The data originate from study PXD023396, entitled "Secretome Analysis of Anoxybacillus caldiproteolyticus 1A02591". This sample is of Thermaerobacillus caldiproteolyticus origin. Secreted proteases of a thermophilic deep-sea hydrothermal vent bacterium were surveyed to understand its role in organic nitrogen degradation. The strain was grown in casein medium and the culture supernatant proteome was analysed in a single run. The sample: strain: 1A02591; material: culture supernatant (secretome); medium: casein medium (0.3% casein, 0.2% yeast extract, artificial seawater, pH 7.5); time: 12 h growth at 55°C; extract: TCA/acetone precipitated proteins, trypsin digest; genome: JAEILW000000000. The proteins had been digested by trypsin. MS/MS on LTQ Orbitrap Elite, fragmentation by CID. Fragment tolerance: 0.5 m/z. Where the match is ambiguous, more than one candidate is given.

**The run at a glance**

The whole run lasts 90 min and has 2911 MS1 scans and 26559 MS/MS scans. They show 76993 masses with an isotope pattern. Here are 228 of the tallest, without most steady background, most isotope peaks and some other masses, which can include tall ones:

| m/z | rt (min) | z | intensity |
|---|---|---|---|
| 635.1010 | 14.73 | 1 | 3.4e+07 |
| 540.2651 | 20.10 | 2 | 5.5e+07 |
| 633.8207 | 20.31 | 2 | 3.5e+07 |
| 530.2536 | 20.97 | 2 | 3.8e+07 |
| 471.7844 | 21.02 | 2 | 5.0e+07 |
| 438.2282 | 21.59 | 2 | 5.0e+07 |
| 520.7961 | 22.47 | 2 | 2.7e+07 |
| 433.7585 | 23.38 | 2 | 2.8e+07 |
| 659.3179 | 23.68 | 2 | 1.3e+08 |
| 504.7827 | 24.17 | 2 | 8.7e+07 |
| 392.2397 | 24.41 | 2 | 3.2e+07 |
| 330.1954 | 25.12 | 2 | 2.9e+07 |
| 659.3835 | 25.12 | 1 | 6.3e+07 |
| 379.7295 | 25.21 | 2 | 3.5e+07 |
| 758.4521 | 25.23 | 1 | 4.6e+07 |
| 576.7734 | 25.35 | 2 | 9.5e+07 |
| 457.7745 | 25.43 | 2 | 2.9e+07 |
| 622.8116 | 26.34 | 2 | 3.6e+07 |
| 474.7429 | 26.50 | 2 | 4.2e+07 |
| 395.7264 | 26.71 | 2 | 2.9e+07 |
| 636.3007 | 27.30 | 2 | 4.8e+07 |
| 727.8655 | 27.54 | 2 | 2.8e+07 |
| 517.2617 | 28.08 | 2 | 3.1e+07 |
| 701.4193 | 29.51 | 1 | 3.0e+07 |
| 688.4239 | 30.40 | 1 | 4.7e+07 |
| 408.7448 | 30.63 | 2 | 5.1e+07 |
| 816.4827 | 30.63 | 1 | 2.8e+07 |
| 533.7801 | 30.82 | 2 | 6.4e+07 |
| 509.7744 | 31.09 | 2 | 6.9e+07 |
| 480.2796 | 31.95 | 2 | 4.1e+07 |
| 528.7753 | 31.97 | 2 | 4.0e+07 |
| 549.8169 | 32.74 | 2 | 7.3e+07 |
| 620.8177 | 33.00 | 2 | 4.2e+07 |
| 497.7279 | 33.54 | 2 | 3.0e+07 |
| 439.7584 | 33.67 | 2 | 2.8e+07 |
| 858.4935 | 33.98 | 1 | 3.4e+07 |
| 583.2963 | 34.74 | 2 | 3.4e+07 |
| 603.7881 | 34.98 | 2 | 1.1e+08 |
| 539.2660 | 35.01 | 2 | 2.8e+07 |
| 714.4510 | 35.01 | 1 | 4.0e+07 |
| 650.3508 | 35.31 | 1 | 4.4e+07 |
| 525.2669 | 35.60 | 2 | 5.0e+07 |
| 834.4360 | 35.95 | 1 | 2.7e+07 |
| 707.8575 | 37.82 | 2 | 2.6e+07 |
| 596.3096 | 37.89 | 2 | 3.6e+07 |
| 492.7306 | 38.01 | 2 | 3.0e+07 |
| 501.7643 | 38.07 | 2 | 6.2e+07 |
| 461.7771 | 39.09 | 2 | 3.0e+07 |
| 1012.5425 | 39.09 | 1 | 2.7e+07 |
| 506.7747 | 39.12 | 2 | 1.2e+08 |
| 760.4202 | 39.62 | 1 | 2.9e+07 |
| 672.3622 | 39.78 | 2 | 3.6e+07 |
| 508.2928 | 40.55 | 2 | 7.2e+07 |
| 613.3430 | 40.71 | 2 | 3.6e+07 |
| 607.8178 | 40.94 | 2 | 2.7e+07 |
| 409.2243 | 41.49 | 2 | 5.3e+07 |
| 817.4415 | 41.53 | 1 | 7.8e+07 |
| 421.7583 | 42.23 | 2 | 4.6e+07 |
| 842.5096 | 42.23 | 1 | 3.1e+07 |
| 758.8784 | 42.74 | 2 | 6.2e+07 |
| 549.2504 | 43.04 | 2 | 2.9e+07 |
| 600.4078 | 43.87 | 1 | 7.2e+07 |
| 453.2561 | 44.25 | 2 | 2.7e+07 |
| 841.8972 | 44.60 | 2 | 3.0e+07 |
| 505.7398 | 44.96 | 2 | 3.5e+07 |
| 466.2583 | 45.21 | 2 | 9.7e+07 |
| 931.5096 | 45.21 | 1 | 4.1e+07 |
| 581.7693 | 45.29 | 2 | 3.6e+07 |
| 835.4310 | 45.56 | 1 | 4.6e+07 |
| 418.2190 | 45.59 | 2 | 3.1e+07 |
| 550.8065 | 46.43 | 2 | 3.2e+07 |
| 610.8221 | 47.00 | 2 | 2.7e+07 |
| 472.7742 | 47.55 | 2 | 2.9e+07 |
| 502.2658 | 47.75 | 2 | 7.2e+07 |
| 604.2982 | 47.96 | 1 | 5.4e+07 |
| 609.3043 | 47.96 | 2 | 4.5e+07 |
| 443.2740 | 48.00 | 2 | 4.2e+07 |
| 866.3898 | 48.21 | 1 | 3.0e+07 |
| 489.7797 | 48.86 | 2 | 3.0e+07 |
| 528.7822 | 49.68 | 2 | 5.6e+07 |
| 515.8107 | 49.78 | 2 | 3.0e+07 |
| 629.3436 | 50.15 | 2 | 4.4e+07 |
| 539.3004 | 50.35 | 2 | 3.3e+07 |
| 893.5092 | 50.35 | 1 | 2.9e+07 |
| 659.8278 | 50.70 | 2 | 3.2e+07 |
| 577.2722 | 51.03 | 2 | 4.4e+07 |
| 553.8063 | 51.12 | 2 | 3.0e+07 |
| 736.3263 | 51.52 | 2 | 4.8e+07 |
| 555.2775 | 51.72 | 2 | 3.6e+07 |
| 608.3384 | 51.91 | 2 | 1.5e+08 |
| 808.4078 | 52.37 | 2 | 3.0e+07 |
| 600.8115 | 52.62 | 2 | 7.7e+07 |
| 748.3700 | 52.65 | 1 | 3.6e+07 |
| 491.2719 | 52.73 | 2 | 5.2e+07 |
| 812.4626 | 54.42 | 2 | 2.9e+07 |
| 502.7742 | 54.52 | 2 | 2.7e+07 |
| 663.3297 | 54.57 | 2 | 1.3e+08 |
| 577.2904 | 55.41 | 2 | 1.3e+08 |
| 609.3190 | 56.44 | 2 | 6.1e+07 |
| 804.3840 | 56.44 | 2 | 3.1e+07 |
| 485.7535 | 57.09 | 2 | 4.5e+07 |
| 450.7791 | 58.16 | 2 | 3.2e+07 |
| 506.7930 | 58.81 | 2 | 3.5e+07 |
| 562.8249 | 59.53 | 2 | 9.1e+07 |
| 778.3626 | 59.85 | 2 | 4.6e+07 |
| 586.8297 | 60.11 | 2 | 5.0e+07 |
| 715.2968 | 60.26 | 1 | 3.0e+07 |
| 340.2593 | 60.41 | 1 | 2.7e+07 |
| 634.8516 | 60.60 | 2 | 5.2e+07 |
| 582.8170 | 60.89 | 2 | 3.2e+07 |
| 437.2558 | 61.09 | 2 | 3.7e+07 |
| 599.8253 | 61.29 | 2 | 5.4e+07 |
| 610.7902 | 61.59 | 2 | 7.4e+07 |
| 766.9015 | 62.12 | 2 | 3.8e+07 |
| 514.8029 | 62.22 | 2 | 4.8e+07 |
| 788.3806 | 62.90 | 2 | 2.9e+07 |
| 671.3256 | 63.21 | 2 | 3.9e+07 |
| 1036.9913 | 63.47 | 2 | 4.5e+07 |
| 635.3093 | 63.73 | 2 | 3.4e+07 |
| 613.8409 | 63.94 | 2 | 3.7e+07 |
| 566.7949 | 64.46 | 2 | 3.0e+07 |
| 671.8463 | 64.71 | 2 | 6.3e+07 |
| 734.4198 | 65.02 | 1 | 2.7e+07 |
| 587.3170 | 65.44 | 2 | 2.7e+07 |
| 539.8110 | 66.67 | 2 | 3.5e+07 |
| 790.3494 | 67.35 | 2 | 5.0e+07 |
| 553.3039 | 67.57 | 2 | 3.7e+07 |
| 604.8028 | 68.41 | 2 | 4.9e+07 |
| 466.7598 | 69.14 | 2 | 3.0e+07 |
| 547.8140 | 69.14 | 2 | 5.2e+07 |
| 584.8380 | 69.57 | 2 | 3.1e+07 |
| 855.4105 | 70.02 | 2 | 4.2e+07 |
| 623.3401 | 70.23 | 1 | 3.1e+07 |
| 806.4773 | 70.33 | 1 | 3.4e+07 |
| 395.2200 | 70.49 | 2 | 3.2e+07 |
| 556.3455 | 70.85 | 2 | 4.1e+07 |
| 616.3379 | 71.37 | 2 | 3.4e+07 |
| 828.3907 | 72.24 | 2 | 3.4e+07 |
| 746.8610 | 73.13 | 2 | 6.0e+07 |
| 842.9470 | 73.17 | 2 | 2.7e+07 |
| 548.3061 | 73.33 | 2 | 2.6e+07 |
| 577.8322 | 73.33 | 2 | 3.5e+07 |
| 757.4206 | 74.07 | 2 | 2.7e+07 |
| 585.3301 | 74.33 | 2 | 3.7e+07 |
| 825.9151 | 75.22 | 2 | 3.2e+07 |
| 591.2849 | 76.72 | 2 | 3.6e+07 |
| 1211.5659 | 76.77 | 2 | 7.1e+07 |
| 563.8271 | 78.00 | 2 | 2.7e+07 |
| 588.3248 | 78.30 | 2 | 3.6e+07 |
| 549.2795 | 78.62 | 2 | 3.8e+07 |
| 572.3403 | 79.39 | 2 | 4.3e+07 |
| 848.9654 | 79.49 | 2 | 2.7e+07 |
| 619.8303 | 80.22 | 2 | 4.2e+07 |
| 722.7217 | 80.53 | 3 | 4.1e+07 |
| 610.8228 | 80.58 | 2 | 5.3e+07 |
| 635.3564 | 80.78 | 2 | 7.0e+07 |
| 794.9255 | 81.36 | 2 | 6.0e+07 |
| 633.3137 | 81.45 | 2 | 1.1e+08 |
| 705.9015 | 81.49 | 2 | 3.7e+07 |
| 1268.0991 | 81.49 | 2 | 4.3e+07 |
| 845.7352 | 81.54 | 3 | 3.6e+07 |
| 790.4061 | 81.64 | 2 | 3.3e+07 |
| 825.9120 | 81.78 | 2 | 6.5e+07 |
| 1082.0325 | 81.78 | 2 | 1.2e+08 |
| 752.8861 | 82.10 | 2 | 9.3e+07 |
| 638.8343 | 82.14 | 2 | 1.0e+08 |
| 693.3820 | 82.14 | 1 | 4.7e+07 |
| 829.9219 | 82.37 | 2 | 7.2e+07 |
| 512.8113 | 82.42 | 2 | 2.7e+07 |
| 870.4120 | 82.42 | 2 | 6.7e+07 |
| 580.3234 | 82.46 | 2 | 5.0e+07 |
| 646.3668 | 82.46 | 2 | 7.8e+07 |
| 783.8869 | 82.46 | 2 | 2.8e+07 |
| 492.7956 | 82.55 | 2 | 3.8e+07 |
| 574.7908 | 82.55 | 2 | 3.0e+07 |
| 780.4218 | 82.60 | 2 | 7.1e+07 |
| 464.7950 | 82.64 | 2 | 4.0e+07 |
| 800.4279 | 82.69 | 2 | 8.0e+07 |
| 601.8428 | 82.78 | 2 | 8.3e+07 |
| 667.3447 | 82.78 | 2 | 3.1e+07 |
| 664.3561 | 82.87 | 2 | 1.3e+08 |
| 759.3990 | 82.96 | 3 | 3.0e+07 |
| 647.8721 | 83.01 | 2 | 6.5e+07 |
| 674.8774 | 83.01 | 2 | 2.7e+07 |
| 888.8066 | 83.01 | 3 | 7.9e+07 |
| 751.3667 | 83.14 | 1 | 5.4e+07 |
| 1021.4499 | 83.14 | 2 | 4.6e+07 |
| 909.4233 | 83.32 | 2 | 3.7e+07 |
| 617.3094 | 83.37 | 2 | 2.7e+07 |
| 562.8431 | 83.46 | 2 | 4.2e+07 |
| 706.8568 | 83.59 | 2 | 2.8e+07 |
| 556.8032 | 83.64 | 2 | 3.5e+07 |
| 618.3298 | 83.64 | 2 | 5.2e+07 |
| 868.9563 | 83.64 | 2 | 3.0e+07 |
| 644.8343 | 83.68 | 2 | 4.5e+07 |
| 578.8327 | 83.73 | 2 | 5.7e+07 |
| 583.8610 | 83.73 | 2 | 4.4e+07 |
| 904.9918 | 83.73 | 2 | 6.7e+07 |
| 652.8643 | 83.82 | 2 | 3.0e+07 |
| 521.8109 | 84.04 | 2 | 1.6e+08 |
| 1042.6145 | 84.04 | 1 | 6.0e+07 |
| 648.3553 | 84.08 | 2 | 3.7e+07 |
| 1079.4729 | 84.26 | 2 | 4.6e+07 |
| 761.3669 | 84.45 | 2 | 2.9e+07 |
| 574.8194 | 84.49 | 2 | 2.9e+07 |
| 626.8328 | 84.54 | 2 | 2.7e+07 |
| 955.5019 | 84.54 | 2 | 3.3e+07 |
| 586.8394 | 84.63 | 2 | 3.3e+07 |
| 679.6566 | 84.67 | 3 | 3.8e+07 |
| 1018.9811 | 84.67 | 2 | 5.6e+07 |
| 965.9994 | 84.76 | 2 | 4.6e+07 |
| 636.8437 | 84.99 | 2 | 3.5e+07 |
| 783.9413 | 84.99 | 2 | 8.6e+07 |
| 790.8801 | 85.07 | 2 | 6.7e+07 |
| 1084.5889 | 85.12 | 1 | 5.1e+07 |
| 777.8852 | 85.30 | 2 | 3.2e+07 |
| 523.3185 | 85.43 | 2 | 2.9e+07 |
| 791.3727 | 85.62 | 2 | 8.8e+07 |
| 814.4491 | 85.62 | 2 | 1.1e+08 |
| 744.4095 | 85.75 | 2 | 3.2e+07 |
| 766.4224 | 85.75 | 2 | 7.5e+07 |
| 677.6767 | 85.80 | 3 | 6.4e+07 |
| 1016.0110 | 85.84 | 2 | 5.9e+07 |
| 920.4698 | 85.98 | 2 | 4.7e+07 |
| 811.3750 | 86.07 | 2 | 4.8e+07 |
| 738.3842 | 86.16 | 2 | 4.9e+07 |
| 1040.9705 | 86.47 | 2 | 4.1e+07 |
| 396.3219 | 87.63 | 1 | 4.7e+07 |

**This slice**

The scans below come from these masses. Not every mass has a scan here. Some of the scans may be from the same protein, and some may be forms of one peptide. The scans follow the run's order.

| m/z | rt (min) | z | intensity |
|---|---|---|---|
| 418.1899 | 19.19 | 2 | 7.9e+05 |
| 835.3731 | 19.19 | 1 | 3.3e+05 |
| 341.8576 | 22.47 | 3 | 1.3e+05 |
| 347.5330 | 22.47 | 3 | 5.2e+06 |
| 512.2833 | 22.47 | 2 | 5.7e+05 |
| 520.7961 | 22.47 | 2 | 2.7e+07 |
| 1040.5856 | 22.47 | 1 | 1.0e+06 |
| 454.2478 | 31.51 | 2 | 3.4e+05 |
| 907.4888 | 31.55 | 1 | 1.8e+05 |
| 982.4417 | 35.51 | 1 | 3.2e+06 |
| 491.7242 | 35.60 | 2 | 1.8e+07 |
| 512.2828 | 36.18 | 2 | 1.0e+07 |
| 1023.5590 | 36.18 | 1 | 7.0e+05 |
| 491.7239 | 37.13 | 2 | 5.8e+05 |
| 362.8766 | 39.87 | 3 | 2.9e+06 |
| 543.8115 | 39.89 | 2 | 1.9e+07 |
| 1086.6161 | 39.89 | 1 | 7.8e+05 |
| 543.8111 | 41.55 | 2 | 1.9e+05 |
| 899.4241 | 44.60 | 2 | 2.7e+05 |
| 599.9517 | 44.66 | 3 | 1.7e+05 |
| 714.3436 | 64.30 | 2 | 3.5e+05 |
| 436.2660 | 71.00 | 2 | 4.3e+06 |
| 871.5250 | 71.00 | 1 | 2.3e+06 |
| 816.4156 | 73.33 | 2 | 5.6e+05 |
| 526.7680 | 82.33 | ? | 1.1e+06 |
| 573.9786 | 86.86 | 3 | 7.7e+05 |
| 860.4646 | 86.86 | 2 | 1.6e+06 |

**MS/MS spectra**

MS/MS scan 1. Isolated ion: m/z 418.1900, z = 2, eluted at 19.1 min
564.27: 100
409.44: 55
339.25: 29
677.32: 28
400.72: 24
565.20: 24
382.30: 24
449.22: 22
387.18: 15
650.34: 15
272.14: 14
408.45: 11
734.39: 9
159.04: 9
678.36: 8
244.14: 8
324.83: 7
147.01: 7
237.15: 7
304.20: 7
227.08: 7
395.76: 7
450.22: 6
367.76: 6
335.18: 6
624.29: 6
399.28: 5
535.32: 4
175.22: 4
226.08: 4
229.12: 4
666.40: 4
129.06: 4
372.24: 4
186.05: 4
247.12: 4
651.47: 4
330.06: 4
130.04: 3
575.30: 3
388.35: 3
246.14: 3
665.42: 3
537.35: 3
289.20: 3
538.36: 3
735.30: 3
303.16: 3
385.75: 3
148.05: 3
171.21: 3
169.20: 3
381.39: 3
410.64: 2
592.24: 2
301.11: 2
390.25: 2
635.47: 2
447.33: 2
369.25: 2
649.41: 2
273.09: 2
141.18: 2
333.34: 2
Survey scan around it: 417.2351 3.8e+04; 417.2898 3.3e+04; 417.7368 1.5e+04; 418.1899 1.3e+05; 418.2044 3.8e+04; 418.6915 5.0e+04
Sequences that fit:
1. TGIDNC[Carbamidomethyl]R (very high)
From: 3-hydroxyacyl-[acyl-carrier-protein] dehydratase FabZ (fabZ, A0A7V9Z5N6, Thermaerobacillus caldiproteolyticus)
Fragment ions: 175.22: y1, 335.18: y2, 449.22: y3, 564.27: y4, 677.32: y5, 339.25: y5^2+, 734.39: y6, 159.04: b2, 272.14: b3, 387.18: b4, 141.18: b2-H2O, 369.25: b4-H2O, 244.14: a3, 409.44: precursor-H2O^2+, 388.35: b4 13C, 450.22: y3 13C, 565.20: y4 13C, 678.36: y5 13C, 735.30: y6 13C

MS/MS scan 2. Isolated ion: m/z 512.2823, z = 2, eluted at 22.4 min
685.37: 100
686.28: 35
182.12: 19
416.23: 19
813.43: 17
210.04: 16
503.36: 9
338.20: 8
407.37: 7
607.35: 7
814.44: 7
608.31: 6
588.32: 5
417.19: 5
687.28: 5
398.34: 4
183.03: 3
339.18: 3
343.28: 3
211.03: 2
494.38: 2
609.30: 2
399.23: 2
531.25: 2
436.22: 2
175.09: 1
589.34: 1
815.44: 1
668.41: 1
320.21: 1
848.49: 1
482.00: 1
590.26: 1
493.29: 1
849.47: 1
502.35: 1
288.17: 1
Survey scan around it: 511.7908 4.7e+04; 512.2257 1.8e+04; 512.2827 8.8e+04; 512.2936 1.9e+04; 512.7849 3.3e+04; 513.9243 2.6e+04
Sequences that fit:
1. [Gln->pyro-Glu]-QVKPGDQLR (very high)
From: 3-hydroxyacyl-[acyl-carrier-protein] dehydratase FabZ (fabZ, A0A7V9Z5N6, Thermaerobacillus caldiproteolyticus)
Fragment ions: 175.09: y1, 288.17: y2, 416.23: y3, 588.32: y5, 685.37: y6, 343.28: y6^2+, 813.43: y7, 407.37: y7^2+, 339.18: b3, 436.22: b4, 493.29: b5, 608.31: b6, 503.36: precursor-H2O^2+, 417.19: y3 13C, 589.34: y5 13C, 609.30: b6 13C, 686.28: y6 13C, 814.44: y7 13C

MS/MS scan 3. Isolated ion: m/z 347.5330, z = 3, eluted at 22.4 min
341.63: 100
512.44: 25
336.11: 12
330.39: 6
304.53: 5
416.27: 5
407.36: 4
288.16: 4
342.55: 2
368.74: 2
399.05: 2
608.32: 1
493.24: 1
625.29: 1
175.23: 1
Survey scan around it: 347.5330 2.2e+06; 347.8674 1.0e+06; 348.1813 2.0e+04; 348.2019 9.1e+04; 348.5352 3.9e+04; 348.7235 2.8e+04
Against scan 2, this peptide measures about 17.03 Da heavier. Recurring here: scan 2's y2, y3 and y7^2+. Shifted by that mass: that scan's b6 to 625.29.
Sequences that fit:
1. QVKPGDQLR (very high)
From: 3-hydroxyacyl-[acyl-carrier-protein] dehydratase FabZ (fabZ, A0A7V9Z5N6, Thermaerobacillus caldiproteolyticus)
Fragment ions: 288.16: y2, 416.27: y3, 407.36: y7^2+, 625.29: b6, 341.63: precursor-H2O^3+

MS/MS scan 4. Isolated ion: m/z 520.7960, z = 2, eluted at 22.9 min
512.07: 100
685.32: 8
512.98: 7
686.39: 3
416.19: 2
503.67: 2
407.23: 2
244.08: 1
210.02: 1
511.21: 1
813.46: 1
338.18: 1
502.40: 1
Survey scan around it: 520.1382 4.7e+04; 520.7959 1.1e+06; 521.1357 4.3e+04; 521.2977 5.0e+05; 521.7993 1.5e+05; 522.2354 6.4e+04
Sequences that fit:
1. QVKPGDQLR (high)
From: 3-hydroxyacyl-[acyl-carrier-protein] dehydratase FabZ (fabZ, A0A7V9Z5N6, Thermaerobacillus caldiproteolyticus)
Fragment ions: 416.19: y3, 685.32: y6, 338.18: b3-H2O, 512.07: precursor-H2O^2+, 686.39: y6 13C

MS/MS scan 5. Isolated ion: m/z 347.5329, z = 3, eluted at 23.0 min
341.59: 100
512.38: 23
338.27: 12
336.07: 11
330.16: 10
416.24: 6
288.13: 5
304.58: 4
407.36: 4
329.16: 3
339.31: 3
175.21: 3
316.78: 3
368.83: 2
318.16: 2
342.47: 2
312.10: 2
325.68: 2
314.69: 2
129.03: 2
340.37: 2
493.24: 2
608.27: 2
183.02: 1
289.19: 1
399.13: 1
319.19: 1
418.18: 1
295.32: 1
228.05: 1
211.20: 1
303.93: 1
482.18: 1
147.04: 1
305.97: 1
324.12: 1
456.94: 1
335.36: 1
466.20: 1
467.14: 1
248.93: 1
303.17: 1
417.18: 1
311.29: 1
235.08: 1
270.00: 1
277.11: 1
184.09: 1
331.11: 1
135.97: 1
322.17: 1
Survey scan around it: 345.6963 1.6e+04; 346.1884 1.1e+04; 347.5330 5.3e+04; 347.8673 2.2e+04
The same precursor as scan 3. The peaks in common include that scan's y2, y3 and y7^2+.
Sequences that fit:
1. QVKPGDQLR (very high)
From: 3-hydroxyacyl-[acyl-carrier-protein] dehydratase FabZ (fabZ, A0A7V9Z5N6, Thermaerobacillus caldiproteolyticus)
Fragment ions: 175.21: y1, 288.13: y2, 416.24: y3, 407.36: y7^2+, 338.27: b3-H2O, 341.59: precursor-H2O^3+, 417.18: y3 13C

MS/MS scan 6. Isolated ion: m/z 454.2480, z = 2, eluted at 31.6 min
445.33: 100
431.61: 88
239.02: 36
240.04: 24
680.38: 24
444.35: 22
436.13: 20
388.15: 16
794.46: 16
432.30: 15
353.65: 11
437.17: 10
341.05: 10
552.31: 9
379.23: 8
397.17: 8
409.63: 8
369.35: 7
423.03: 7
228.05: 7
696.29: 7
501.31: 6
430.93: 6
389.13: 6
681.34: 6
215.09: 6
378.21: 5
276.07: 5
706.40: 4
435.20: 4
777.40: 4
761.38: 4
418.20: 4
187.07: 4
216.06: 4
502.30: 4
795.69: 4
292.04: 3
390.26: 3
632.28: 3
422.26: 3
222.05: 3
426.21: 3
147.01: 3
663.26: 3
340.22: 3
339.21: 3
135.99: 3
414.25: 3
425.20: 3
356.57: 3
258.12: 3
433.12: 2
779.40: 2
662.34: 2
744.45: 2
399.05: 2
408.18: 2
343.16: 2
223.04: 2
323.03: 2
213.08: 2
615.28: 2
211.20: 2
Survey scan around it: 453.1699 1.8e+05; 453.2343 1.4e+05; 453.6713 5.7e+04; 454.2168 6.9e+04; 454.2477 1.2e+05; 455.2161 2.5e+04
Sequences that fit:
1. INQYIEK (very high)
From: Chemotaxis protein MotB (HNR31_000316, A0A7W0BYY9, Thermaerobacillus caldiproteolyticus)
Fragment ions: 276.07: y2, 552.31: y4, 680.38: y5, 341.05: y5^2+, 794.46: y6, 228.05: b2, 632.28: b5, 761.38: b6, 258.12: y2-H2O, 662.34: y5-H2O, 777.40: y6-NH3, 211.20: b2-NH3, 339.21: b3-NH3, 501.31: b4-H2O, 615.28: b5-NH3, 744.45: b6-NH3, 445.33: precursor-H2O^2+, 135.99: imm(Y), 681.34: y5 13C

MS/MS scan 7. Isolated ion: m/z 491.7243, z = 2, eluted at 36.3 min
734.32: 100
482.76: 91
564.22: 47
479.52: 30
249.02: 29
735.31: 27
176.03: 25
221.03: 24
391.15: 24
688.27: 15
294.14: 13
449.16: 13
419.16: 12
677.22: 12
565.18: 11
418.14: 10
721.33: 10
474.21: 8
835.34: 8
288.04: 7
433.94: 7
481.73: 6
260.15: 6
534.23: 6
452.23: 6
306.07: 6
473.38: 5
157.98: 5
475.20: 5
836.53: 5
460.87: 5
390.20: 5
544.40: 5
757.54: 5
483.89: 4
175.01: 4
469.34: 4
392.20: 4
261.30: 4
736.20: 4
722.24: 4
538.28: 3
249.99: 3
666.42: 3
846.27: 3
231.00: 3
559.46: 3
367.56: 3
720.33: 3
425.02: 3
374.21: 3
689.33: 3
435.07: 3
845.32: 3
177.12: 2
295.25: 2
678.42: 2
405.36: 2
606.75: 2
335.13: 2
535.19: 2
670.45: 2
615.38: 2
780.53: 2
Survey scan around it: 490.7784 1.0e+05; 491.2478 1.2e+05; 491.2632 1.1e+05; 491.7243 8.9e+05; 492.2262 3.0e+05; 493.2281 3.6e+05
Compared with scan 1, this peptide measures about 147.07 Da heavier. The peaks in common include that scan's y1, y2, y3, y4, y5 and y6. Moved by the same mass: scan 1's b2 to 306.07 (b3 here), b3 to 419.16 (b4 here), b4 to 534.23 (b5 here).
Sequences that fit:
1. FTGIDNC[Carbamidomethyl]R (very high)
From: 3-hydroxyacyl-[acyl-carrier-protein] dehydratase FabZ (fabZ, A0A7V9Z5N6, Thermaerobacillus caldiproteolyticus)
Fragment ions: 175.01: y1, 335.13: y2, 449.16: y3, 564.22: y4, 677.22: y5, 734.32: y6, 835.34: y7, 418.14: y7^2+, 249.02: b2, 306.07: b3, 419.16: b4, 534.23: b5, 231.00: b2-H2O, 288.04: b3-H2O, 221.03: a2, 482.76: precursor-H2O^2+, 535.19: b5 13C, 565.18: y4 13C, 735.31: y6 13C, 836.53: y7 13C

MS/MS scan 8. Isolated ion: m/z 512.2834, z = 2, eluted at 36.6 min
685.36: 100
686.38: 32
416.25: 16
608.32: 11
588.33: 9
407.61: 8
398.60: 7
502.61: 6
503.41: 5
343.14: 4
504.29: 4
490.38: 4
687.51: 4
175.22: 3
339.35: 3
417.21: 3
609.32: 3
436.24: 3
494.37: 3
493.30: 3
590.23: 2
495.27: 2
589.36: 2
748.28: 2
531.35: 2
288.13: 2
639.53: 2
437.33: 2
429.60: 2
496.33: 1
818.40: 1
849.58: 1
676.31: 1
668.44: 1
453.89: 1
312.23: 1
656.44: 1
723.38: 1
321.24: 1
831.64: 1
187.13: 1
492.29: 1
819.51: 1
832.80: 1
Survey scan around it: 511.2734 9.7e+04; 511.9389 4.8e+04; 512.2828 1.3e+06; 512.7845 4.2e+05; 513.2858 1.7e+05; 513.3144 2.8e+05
The same precursor as scan 2, but 14 min later. Recurring here: scan 2's b5, b6, y1, y3, y5, y6, y6^2+ and y7^2+.
Sequences that fit:
1. [Gln->pyro-Glu]-QVKPGDQLR (very high)
From: 3-hydroxyacyl-[acyl-carrier-protein] dehydratase FabZ (fabZ, A0A7V9Z5N6, Thermaerobacillus caldiproteolyticus)
Fragment ions: 175.22: y1, 416.25: y3, 588.33: y5, 685.36: y6, 343.14: y6^2+, 407.61: y7^2+, 339.35: b3, 436.24: b4, 493.30: b5, 608.32: b6, 590.23: b6-H2O, 417.21: y3 13C, 589.36: y5 13C, 609.32: b6 13C, 686.38: y6 13C

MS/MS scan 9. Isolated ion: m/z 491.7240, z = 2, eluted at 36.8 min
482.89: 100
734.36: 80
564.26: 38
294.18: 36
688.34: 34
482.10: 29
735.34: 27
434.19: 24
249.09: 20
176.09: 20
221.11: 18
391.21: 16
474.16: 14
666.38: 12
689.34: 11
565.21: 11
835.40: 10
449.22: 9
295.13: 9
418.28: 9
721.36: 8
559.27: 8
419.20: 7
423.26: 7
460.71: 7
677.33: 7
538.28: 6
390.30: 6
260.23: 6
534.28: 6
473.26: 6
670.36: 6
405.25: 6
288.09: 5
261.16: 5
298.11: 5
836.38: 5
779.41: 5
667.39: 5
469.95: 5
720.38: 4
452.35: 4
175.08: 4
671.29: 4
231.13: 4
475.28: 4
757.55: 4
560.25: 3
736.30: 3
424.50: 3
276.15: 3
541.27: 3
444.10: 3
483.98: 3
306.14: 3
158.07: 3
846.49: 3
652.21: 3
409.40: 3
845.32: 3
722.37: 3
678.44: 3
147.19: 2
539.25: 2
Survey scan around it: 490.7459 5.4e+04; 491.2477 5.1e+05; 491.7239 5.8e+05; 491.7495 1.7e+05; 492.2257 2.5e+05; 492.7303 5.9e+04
The same precursor as scan 7. Shared peaks include that scan's b5, y1, y3, y4, y5, y6, y7 and y7^2+.
Sequences that fit:
1. FTGIDNC[Carbamidomethyl]R (very high)
From: 3-hydroxyacyl-[acyl-carrier-protein] dehydratase FabZ (fabZ, A0A7V9Z5N6, Thermaerobacillus caldiproteolyticus)
Fragment ions: 175.08: y1, 449.22: y3, 564.26: y4, 677.33: y5, 734.36: y6, 835.40: y7, 418.28: y7^2+, 249.09: b2, 306.14: b3, 534.28: b5, 158.07: y1-NH3, 231.13: b2-H2O, 288.09: b3-H2O, 221.11: a2, 391.21: a4, 482.89: precursor-H2O^2+, 565.21: y4 13C, 678.44: y5 13C, 735.34: y6 13C, 836.38: y7 13C

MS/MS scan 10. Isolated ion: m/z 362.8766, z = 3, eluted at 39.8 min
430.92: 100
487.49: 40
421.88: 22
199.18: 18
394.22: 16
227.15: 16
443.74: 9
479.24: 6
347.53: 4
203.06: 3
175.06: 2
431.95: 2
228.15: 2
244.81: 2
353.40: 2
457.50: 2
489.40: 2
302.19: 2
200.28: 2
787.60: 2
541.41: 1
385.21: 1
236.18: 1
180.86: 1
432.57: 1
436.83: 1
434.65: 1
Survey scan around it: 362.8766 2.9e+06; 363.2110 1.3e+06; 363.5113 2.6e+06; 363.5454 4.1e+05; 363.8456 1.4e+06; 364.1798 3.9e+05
Sequences that fit:
1. ILEIEEGKR (very high)
From: 3-hydroxyacyl-[acyl-carrier-protein] dehydratase FabZ (fabZ, A0A7V9Z5N6, Thermaerobacillus caldiproteolyticus)
Fragment ions: 175.06: y1, 430.92: y7^2+, 487.49: y8^2+, 227.15: b2, 421.88: y7-H2O^2+, 199.18: a2

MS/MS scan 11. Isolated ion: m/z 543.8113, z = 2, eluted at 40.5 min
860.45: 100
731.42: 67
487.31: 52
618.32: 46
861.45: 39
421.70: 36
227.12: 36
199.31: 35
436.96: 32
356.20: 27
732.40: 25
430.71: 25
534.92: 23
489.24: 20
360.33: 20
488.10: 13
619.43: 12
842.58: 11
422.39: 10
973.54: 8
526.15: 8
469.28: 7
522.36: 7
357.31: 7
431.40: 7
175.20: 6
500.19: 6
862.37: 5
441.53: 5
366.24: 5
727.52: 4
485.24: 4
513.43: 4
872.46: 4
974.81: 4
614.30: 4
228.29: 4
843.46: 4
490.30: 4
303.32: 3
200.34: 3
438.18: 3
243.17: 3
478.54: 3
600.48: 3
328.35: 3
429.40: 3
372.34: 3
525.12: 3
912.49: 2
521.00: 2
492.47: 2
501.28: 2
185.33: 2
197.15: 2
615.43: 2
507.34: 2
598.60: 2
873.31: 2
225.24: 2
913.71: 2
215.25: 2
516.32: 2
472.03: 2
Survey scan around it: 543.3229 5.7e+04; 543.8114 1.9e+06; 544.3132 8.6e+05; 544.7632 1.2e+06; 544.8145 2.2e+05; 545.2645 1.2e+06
The same neutral mass as scan 10, in a different charge state. Recurring here: scan 10's b2, y1, y7^2+ and y8^2+.
Sequences that fit:
1. ILEIEEGKR (very high)
From: 3-hydroxyacyl-[acyl-carrier-protein] dehydratase FabZ (fabZ, A0A7V9Z5N6, Thermaerobacillus caldiproteolyticus)
Fragment ions: 175.20: y1, 303.32: y2, 360.33: y3, 489.24: y4, 618.32: y5, 731.42: y6, 366.24: y6^2+, 860.45: y7, 430.71: y7^2+, 973.54: y8, 487.31: y8^2+, 227.12: b2, 356.20: b3, 469.28: b4, 727.52: b6, 912.49: b8, 199.31: a2, 328.35: a3, 534.92: precursor-H2O^2+, 357.31: b3 13C, 490.30: y4 13C, 619.43: y5 13C, 732.40: y6 13C, 861.45: y7 13C

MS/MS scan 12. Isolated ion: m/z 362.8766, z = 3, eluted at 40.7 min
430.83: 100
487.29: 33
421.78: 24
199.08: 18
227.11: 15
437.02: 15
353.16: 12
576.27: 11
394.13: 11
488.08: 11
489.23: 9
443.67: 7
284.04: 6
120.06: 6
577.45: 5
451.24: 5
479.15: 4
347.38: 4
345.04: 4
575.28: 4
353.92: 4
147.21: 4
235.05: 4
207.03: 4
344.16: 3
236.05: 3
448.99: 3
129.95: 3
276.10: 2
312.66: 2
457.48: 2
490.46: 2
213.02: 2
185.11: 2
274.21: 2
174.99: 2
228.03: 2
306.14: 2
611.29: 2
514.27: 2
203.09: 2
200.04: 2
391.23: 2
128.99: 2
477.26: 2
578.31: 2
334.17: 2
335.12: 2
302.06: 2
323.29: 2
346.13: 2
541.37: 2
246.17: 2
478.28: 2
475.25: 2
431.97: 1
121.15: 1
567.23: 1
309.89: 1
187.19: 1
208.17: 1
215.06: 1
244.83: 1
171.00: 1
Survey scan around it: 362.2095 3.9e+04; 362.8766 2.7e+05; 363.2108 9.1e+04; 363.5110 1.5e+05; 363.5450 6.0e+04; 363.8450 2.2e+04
The same precursor as scan 10. Recurring here: that scan's b2, y1, y7^2+ and y8^2+.
Sequences that fit:
1. ILEIEEGKR (high)
From: 3-hydroxyacyl-[acyl-carrier-protein] dehydratase FabZ (fabZ, A0A7V9Z5N6, Thermaerobacillus caldiproteolyticus)
Fragment ions: 174.99: y1, 430.83: y7^2+, 487.29: y8^2+, 227.11: b2, 421.78: y7-H2O^2+, 199.08: a2

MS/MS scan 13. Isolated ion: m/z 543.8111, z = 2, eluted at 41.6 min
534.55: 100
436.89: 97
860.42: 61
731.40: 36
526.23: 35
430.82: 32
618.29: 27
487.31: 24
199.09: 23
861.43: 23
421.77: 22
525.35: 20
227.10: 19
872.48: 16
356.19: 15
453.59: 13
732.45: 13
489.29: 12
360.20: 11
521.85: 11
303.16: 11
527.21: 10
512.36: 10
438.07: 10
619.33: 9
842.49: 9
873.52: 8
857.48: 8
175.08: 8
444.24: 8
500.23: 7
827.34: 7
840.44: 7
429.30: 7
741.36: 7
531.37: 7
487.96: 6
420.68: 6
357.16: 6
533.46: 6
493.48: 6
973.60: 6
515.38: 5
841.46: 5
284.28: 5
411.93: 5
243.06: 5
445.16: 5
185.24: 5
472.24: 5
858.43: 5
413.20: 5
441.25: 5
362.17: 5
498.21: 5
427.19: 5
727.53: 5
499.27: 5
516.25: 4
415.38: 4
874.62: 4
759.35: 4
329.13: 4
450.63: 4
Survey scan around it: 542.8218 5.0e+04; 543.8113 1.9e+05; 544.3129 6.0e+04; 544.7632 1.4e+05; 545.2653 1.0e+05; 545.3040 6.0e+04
The same neutral mass as scan 10, in a different charge state, but 2 min later. Recurring here: scan 10's b2, y1, y7^2+ and y8^2+.
Sequences that fit:
1. ILEIEEGKR (very high)
From: 3-hydroxyacyl-[acyl-carrier-protein] dehydratase FabZ (fabZ, A0A7V9Z5N6, Thermaerobacillus caldiproteolyticus)
Fragment ions: 175.08: y1, 303.16: y2, 360.20: y3, 489.29: y4, 618.29: y5, 731.40: y6, 860.42: y7, 430.82: y7^2+, 973.60: y8, 487.31: y8^2+, 227.10: b2, 356.19: b3, 472.24: y4-NH3, 842.49: y7-H2O, 421.77: y7-H2O^2+, 199.09: a2, 441.25: a4, 534.55: precursor-H2O^2+, 619.33: y5 13C, 732.45: y6 13C, 861.43: y7 13C

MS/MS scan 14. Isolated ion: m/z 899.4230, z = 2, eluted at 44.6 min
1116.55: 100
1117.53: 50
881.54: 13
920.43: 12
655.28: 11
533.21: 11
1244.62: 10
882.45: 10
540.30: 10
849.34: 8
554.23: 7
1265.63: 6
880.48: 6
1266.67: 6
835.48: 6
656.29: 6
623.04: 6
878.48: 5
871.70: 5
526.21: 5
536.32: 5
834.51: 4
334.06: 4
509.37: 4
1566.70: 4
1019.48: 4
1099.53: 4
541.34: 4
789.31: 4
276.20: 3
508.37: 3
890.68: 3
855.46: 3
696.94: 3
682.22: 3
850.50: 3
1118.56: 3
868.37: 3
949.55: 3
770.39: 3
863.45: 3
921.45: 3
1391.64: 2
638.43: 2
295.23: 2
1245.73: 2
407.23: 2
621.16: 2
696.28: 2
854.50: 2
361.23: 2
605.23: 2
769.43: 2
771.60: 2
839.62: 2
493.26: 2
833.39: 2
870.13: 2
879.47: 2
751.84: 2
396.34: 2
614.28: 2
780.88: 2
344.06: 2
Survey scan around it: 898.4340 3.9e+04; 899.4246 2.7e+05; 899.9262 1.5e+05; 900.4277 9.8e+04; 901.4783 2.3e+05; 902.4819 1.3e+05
Sequences that fit:
1. GYGEFKPVASNDTAEGR (very high)
From: Chemotaxis protein MotB (HNR31_000316, A0A7W0BYY9, Thermaerobacillus caldiproteolyticus)
Fragment ions: 361.23: y3, 533.21: y5, 849.34: y8, 920.43: y9, 1116.55: y11, 1244.62: y12, 623.04: y12^2+, 1391.64: y13, 696.28: y13^2+, 789.31: y15^2+, 407.23: b4, 554.23: b5, 682.22: b6, 878.48: b8, 949.55: b9, 1265.63: b12, 1566.70: b15, 1099.53: y11-NH3, 536.32: b5-H2O, 526.21: a5, 879.47: b8 13C, 1117.53: y11 13C, 1245.73: y12 13C, 1266.67: b12 13C

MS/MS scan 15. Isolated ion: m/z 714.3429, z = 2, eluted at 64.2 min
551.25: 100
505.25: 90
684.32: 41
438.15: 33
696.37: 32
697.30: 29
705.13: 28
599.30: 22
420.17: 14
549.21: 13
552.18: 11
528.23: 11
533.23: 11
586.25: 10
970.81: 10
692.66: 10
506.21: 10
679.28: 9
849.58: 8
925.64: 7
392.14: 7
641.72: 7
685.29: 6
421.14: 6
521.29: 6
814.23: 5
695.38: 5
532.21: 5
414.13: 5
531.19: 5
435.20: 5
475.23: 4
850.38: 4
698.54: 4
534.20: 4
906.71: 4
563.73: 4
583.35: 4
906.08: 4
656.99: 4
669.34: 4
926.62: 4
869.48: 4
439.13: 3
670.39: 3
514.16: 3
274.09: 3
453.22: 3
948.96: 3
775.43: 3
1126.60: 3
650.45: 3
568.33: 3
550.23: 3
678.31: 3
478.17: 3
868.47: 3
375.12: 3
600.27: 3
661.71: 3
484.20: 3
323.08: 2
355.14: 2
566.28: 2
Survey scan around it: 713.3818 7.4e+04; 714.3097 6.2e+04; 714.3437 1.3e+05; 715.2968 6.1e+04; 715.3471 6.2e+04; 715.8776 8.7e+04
Sequences that fit: no peptide assigned

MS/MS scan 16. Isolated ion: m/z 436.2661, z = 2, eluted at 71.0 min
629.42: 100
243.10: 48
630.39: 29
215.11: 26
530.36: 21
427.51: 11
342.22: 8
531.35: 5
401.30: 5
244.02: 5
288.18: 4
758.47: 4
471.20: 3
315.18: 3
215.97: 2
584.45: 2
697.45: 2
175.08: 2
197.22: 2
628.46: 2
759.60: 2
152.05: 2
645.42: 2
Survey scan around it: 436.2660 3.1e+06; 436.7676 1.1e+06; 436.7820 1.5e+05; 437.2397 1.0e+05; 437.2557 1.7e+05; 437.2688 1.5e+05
Sequences that fit:
1. LEVEIIR (very high)
From: 3-hydroxyacyl-[acyl-carrier-protein] dehydratase FabZ (fabZ, A0A7V9Z5N6, Thermaerobacillus caldiproteolyticus)
Fragment ions: 175.08: y1, 288.18: y2, 401.30: y3, 530.36: y4, 629.42: y5, 315.18: y5^2+, 758.47: y6, 243.10: b2, 342.22: b3, 471.20: b4, 584.45: b5, 697.45: b6, 215.11: a2, 427.51: precursor-H2O^2+, 531.35: y4 13C, 630.39: y5 13C, 759.60: y6 13C

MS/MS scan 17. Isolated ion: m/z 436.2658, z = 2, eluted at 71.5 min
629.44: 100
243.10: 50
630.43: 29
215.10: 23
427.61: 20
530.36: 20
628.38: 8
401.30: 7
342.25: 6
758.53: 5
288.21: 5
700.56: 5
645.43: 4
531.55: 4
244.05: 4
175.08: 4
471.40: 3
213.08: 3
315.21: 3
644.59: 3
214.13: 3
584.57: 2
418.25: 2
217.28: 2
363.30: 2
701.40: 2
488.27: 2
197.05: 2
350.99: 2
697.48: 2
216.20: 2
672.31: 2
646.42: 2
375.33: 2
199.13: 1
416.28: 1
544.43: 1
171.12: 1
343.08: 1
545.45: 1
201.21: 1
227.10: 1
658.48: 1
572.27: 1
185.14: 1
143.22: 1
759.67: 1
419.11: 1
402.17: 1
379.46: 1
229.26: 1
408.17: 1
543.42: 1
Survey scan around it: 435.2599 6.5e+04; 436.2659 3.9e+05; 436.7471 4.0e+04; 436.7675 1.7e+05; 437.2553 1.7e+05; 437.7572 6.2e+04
Same precursor as scan 16. The peaks in common include scan 16's b4, y1, y2, y3, y4, y5, y5^2+ and y6.
Sequences that fit:
1. LEVEIIR (very high)
From: 3-hydroxyacyl-[acyl-carrier-protein] dehydratase FabZ (fabZ, A0A7V9Z5N6, Thermaerobacillus caldiproteolyticus)
Fragment ions: 175.08: y1, 288.21: y2, 401.30: y3, 530.36: y4, 629.44: y5, 315.21: y5^2+, 758.53: y6, 243.10: b2, 342.25: b3, 471.40: b4, 215.10: a2, 427.61: precursor-H2O^2+, 402.17: y3 13C, 531.55: y4 13C, 630.43: y5 13C, 759.67: y6 13C

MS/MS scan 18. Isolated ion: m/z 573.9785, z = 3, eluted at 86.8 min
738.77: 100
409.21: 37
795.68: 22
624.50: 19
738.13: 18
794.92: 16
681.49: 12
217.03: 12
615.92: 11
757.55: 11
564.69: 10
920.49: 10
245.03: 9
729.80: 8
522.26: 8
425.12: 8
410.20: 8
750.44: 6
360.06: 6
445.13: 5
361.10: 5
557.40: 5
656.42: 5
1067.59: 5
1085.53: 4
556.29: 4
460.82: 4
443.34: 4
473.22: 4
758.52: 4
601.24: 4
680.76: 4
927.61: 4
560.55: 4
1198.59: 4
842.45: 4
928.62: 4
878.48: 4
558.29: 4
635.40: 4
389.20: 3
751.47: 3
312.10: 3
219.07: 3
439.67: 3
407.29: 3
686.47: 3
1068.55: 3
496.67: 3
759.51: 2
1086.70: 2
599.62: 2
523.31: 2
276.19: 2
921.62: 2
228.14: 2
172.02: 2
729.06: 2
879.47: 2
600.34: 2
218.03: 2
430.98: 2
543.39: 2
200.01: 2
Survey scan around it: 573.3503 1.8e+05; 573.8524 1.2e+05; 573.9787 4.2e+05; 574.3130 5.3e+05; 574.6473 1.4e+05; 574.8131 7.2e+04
Sequences that fit:
1. MLDIQQIQDIIPHR (very high)
From: 3-hydroxyacyl-[acyl-carrier-protein] dehydratase FabZ (fabZ, A0A7V9Z5N6, Thermaerobacillus caldiproteolyticus)
Fragment ions: 312.10: y2, 409.21: y3, 522.26: y4, 635.40: y5, 750.44: y6, 878.48: y7, 439.67: y7^2+, 560.55: y9^2+, 624.50: y10^2+, 738.77: y12^2+, 794.92: y13^2+, 245.03: b2, 360.06: b3, 473.22: b4, 601.24: b5, 842.45: b7, 1085.53: b9, 1198.59: b10, 656.42: b11^2+, 217.03: a2, 729.80: y12-NH3^2+ or y12-H2O^2+, 410.20: y3 13C, 523.31: y4 13C, 751.47: y6 13C, 879.47: y7 13C, 1086.70: b9 13C

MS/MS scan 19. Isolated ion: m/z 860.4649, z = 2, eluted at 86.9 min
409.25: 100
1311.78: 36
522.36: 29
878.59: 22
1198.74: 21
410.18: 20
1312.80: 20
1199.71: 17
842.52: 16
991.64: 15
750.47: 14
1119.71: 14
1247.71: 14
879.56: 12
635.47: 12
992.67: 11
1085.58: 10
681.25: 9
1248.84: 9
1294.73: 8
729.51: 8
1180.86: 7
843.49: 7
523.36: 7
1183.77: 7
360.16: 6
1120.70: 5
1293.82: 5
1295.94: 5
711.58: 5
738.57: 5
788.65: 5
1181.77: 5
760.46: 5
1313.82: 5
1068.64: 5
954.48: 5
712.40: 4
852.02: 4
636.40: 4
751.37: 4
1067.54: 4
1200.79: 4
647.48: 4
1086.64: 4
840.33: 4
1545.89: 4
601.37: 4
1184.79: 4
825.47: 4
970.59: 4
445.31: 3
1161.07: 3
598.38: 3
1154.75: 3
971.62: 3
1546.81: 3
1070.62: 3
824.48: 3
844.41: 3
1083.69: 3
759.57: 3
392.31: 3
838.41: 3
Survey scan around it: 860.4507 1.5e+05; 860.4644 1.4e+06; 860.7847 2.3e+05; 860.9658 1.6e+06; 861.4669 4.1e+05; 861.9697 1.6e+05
Same neutral mass as scan 18, at another charge and at about the same time. Shared peaks include scan 18's b9, b10, y3, y4, y5, y6, y7 and y12^2+.
Sequences that fit:
1. MLDIQQIQDIIPHR (very high)
From: 3-hydroxyacyl-[acyl-carrier-protein] dehydratase FabZ (fabZ, A0A7V9Z5N6, Thermaerobacillus caldiproteolyticus)
Fragment ions: 409.25: y3, 522.36: y4, 635.47: y5, 750.47: y6, 878.59: y7, 991.64: y8, 1119.71: y9, 1247.71: y10, 681.25: y11^2+, 738.57: y12^2+, 360.16: b3, 601.37: b5, 729.51: b6, 842.52: b7, 970.59: b8, 1085.58: b9, 1198.74: b10, 1311.78: b11, 1545.89: b13, 392.31: y3-NH3, 824.48: b7-H2O, 825.47: b7-NH3, 1067.54: b9-H2O, 1068.64: b9-NH3, 1293.82: b11-H2O, 1294.73: b11-NH3, 445.31: a4, 410.18: y3 13C, 523.36: y4 13C, 636.40: y5 13C, 751.37: y6 13C, 843.49: b7 13C, 879.56: y7 13C, 992.67: y8 13C, 1086.64: b9 13C, 1120.70: y9 13C, 1199.71: b10 13C, 1248.84: y10 13C, 1312.80: b11 13C, 1546.81: b13 13C

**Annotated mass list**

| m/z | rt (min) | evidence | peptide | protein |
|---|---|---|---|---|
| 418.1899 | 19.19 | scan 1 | TGIDNC[Carbamidomethyl]R | fabZ |
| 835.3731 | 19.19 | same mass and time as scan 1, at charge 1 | TGIDNC[Carbamidomethyl]R | fabZ |
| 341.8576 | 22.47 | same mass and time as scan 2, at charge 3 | [Gln->pyro-Glu]-QVKPGDQLR | fabZ |
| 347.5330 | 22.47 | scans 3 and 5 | QVKPGDQLR | fabZ |
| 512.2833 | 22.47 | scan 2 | [Gln->pyro-Glu]-QVKPGDQLR | fabZ |
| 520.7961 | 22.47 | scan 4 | QVKPGDQLR | fabZ |
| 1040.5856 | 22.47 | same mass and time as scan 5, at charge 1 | QVKPGDQLR | fabZ |
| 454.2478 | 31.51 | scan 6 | INQYIEK | Chemotaxis protein MotB (A0A7W0BYY9) |
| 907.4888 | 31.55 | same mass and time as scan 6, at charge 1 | INQYIEK | Chemotaxis protein MotB (A0A7W0BYY9) |
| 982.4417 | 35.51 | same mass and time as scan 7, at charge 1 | FTGIDNC[Carbamidomethyl]R | fabZ |
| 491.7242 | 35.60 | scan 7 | FTGIDNC[Carbamidomethyl]R | fabZ |
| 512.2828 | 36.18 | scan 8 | [Gln->pyro-Glu]-QVKPGDQLR | fabZ |
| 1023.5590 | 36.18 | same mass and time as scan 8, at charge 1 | [Gln->pyro-Glu]-QVKPGDQLR | fabZ |
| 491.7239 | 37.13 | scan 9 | FTGIDNC[Carbamidomethyl]R | fabZ |
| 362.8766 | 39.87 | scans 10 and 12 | ILEIEEGKR | fabZ |
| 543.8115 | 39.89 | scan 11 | ILEIEEGKR | fabZ |
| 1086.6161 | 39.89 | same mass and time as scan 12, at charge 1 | ILEIEEGKR | fabZ |
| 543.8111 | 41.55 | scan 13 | ILEIEEGKR | fabZ |
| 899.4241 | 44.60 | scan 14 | GYGEFKPVASNDTAEGR | Chemotaxis protein MotB (A0A7W0BYY9) |
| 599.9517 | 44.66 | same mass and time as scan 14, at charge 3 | GYGEFKPVASNDTAEGR | Chemotaxis protein MotB (A0A7W0BYY9) |
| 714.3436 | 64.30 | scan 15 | unknown | - |
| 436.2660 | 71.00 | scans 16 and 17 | LEVEIIR | fabZ |
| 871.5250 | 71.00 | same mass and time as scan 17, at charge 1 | LEVEIIR | fabZ |
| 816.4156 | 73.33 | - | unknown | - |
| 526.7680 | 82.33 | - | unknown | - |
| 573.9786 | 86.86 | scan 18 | MLDIQQIQDIIPHR | fabZ |
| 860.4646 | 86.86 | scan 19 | MLDIQQIQDIIPHR | fabZ |

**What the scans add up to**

- Scans 1, 2, 3, 4, 5, 7, 8, 9, 10, 11, 12, 13, 16, 17, 18 and 19: 6 peptides of 3-hydroxyacyl-[acyl-carrier-protein] dehydratase FabZ (fabZ, A0A7V9Z5N6, Thermaerobacillus caldiproteolyticus). These scans cover residues 1-14, 23-31, 85-92 and 96-111 of its 145 residues.
- Scans 6 and 14: 2 peptides of Chemotaxis protein MotB (HNR31_000316, A0A7W0BYY9, Thermaerobacillus caldiproteolyticus). These scans cover residues 105-111 and 216-232 of its 251 residues.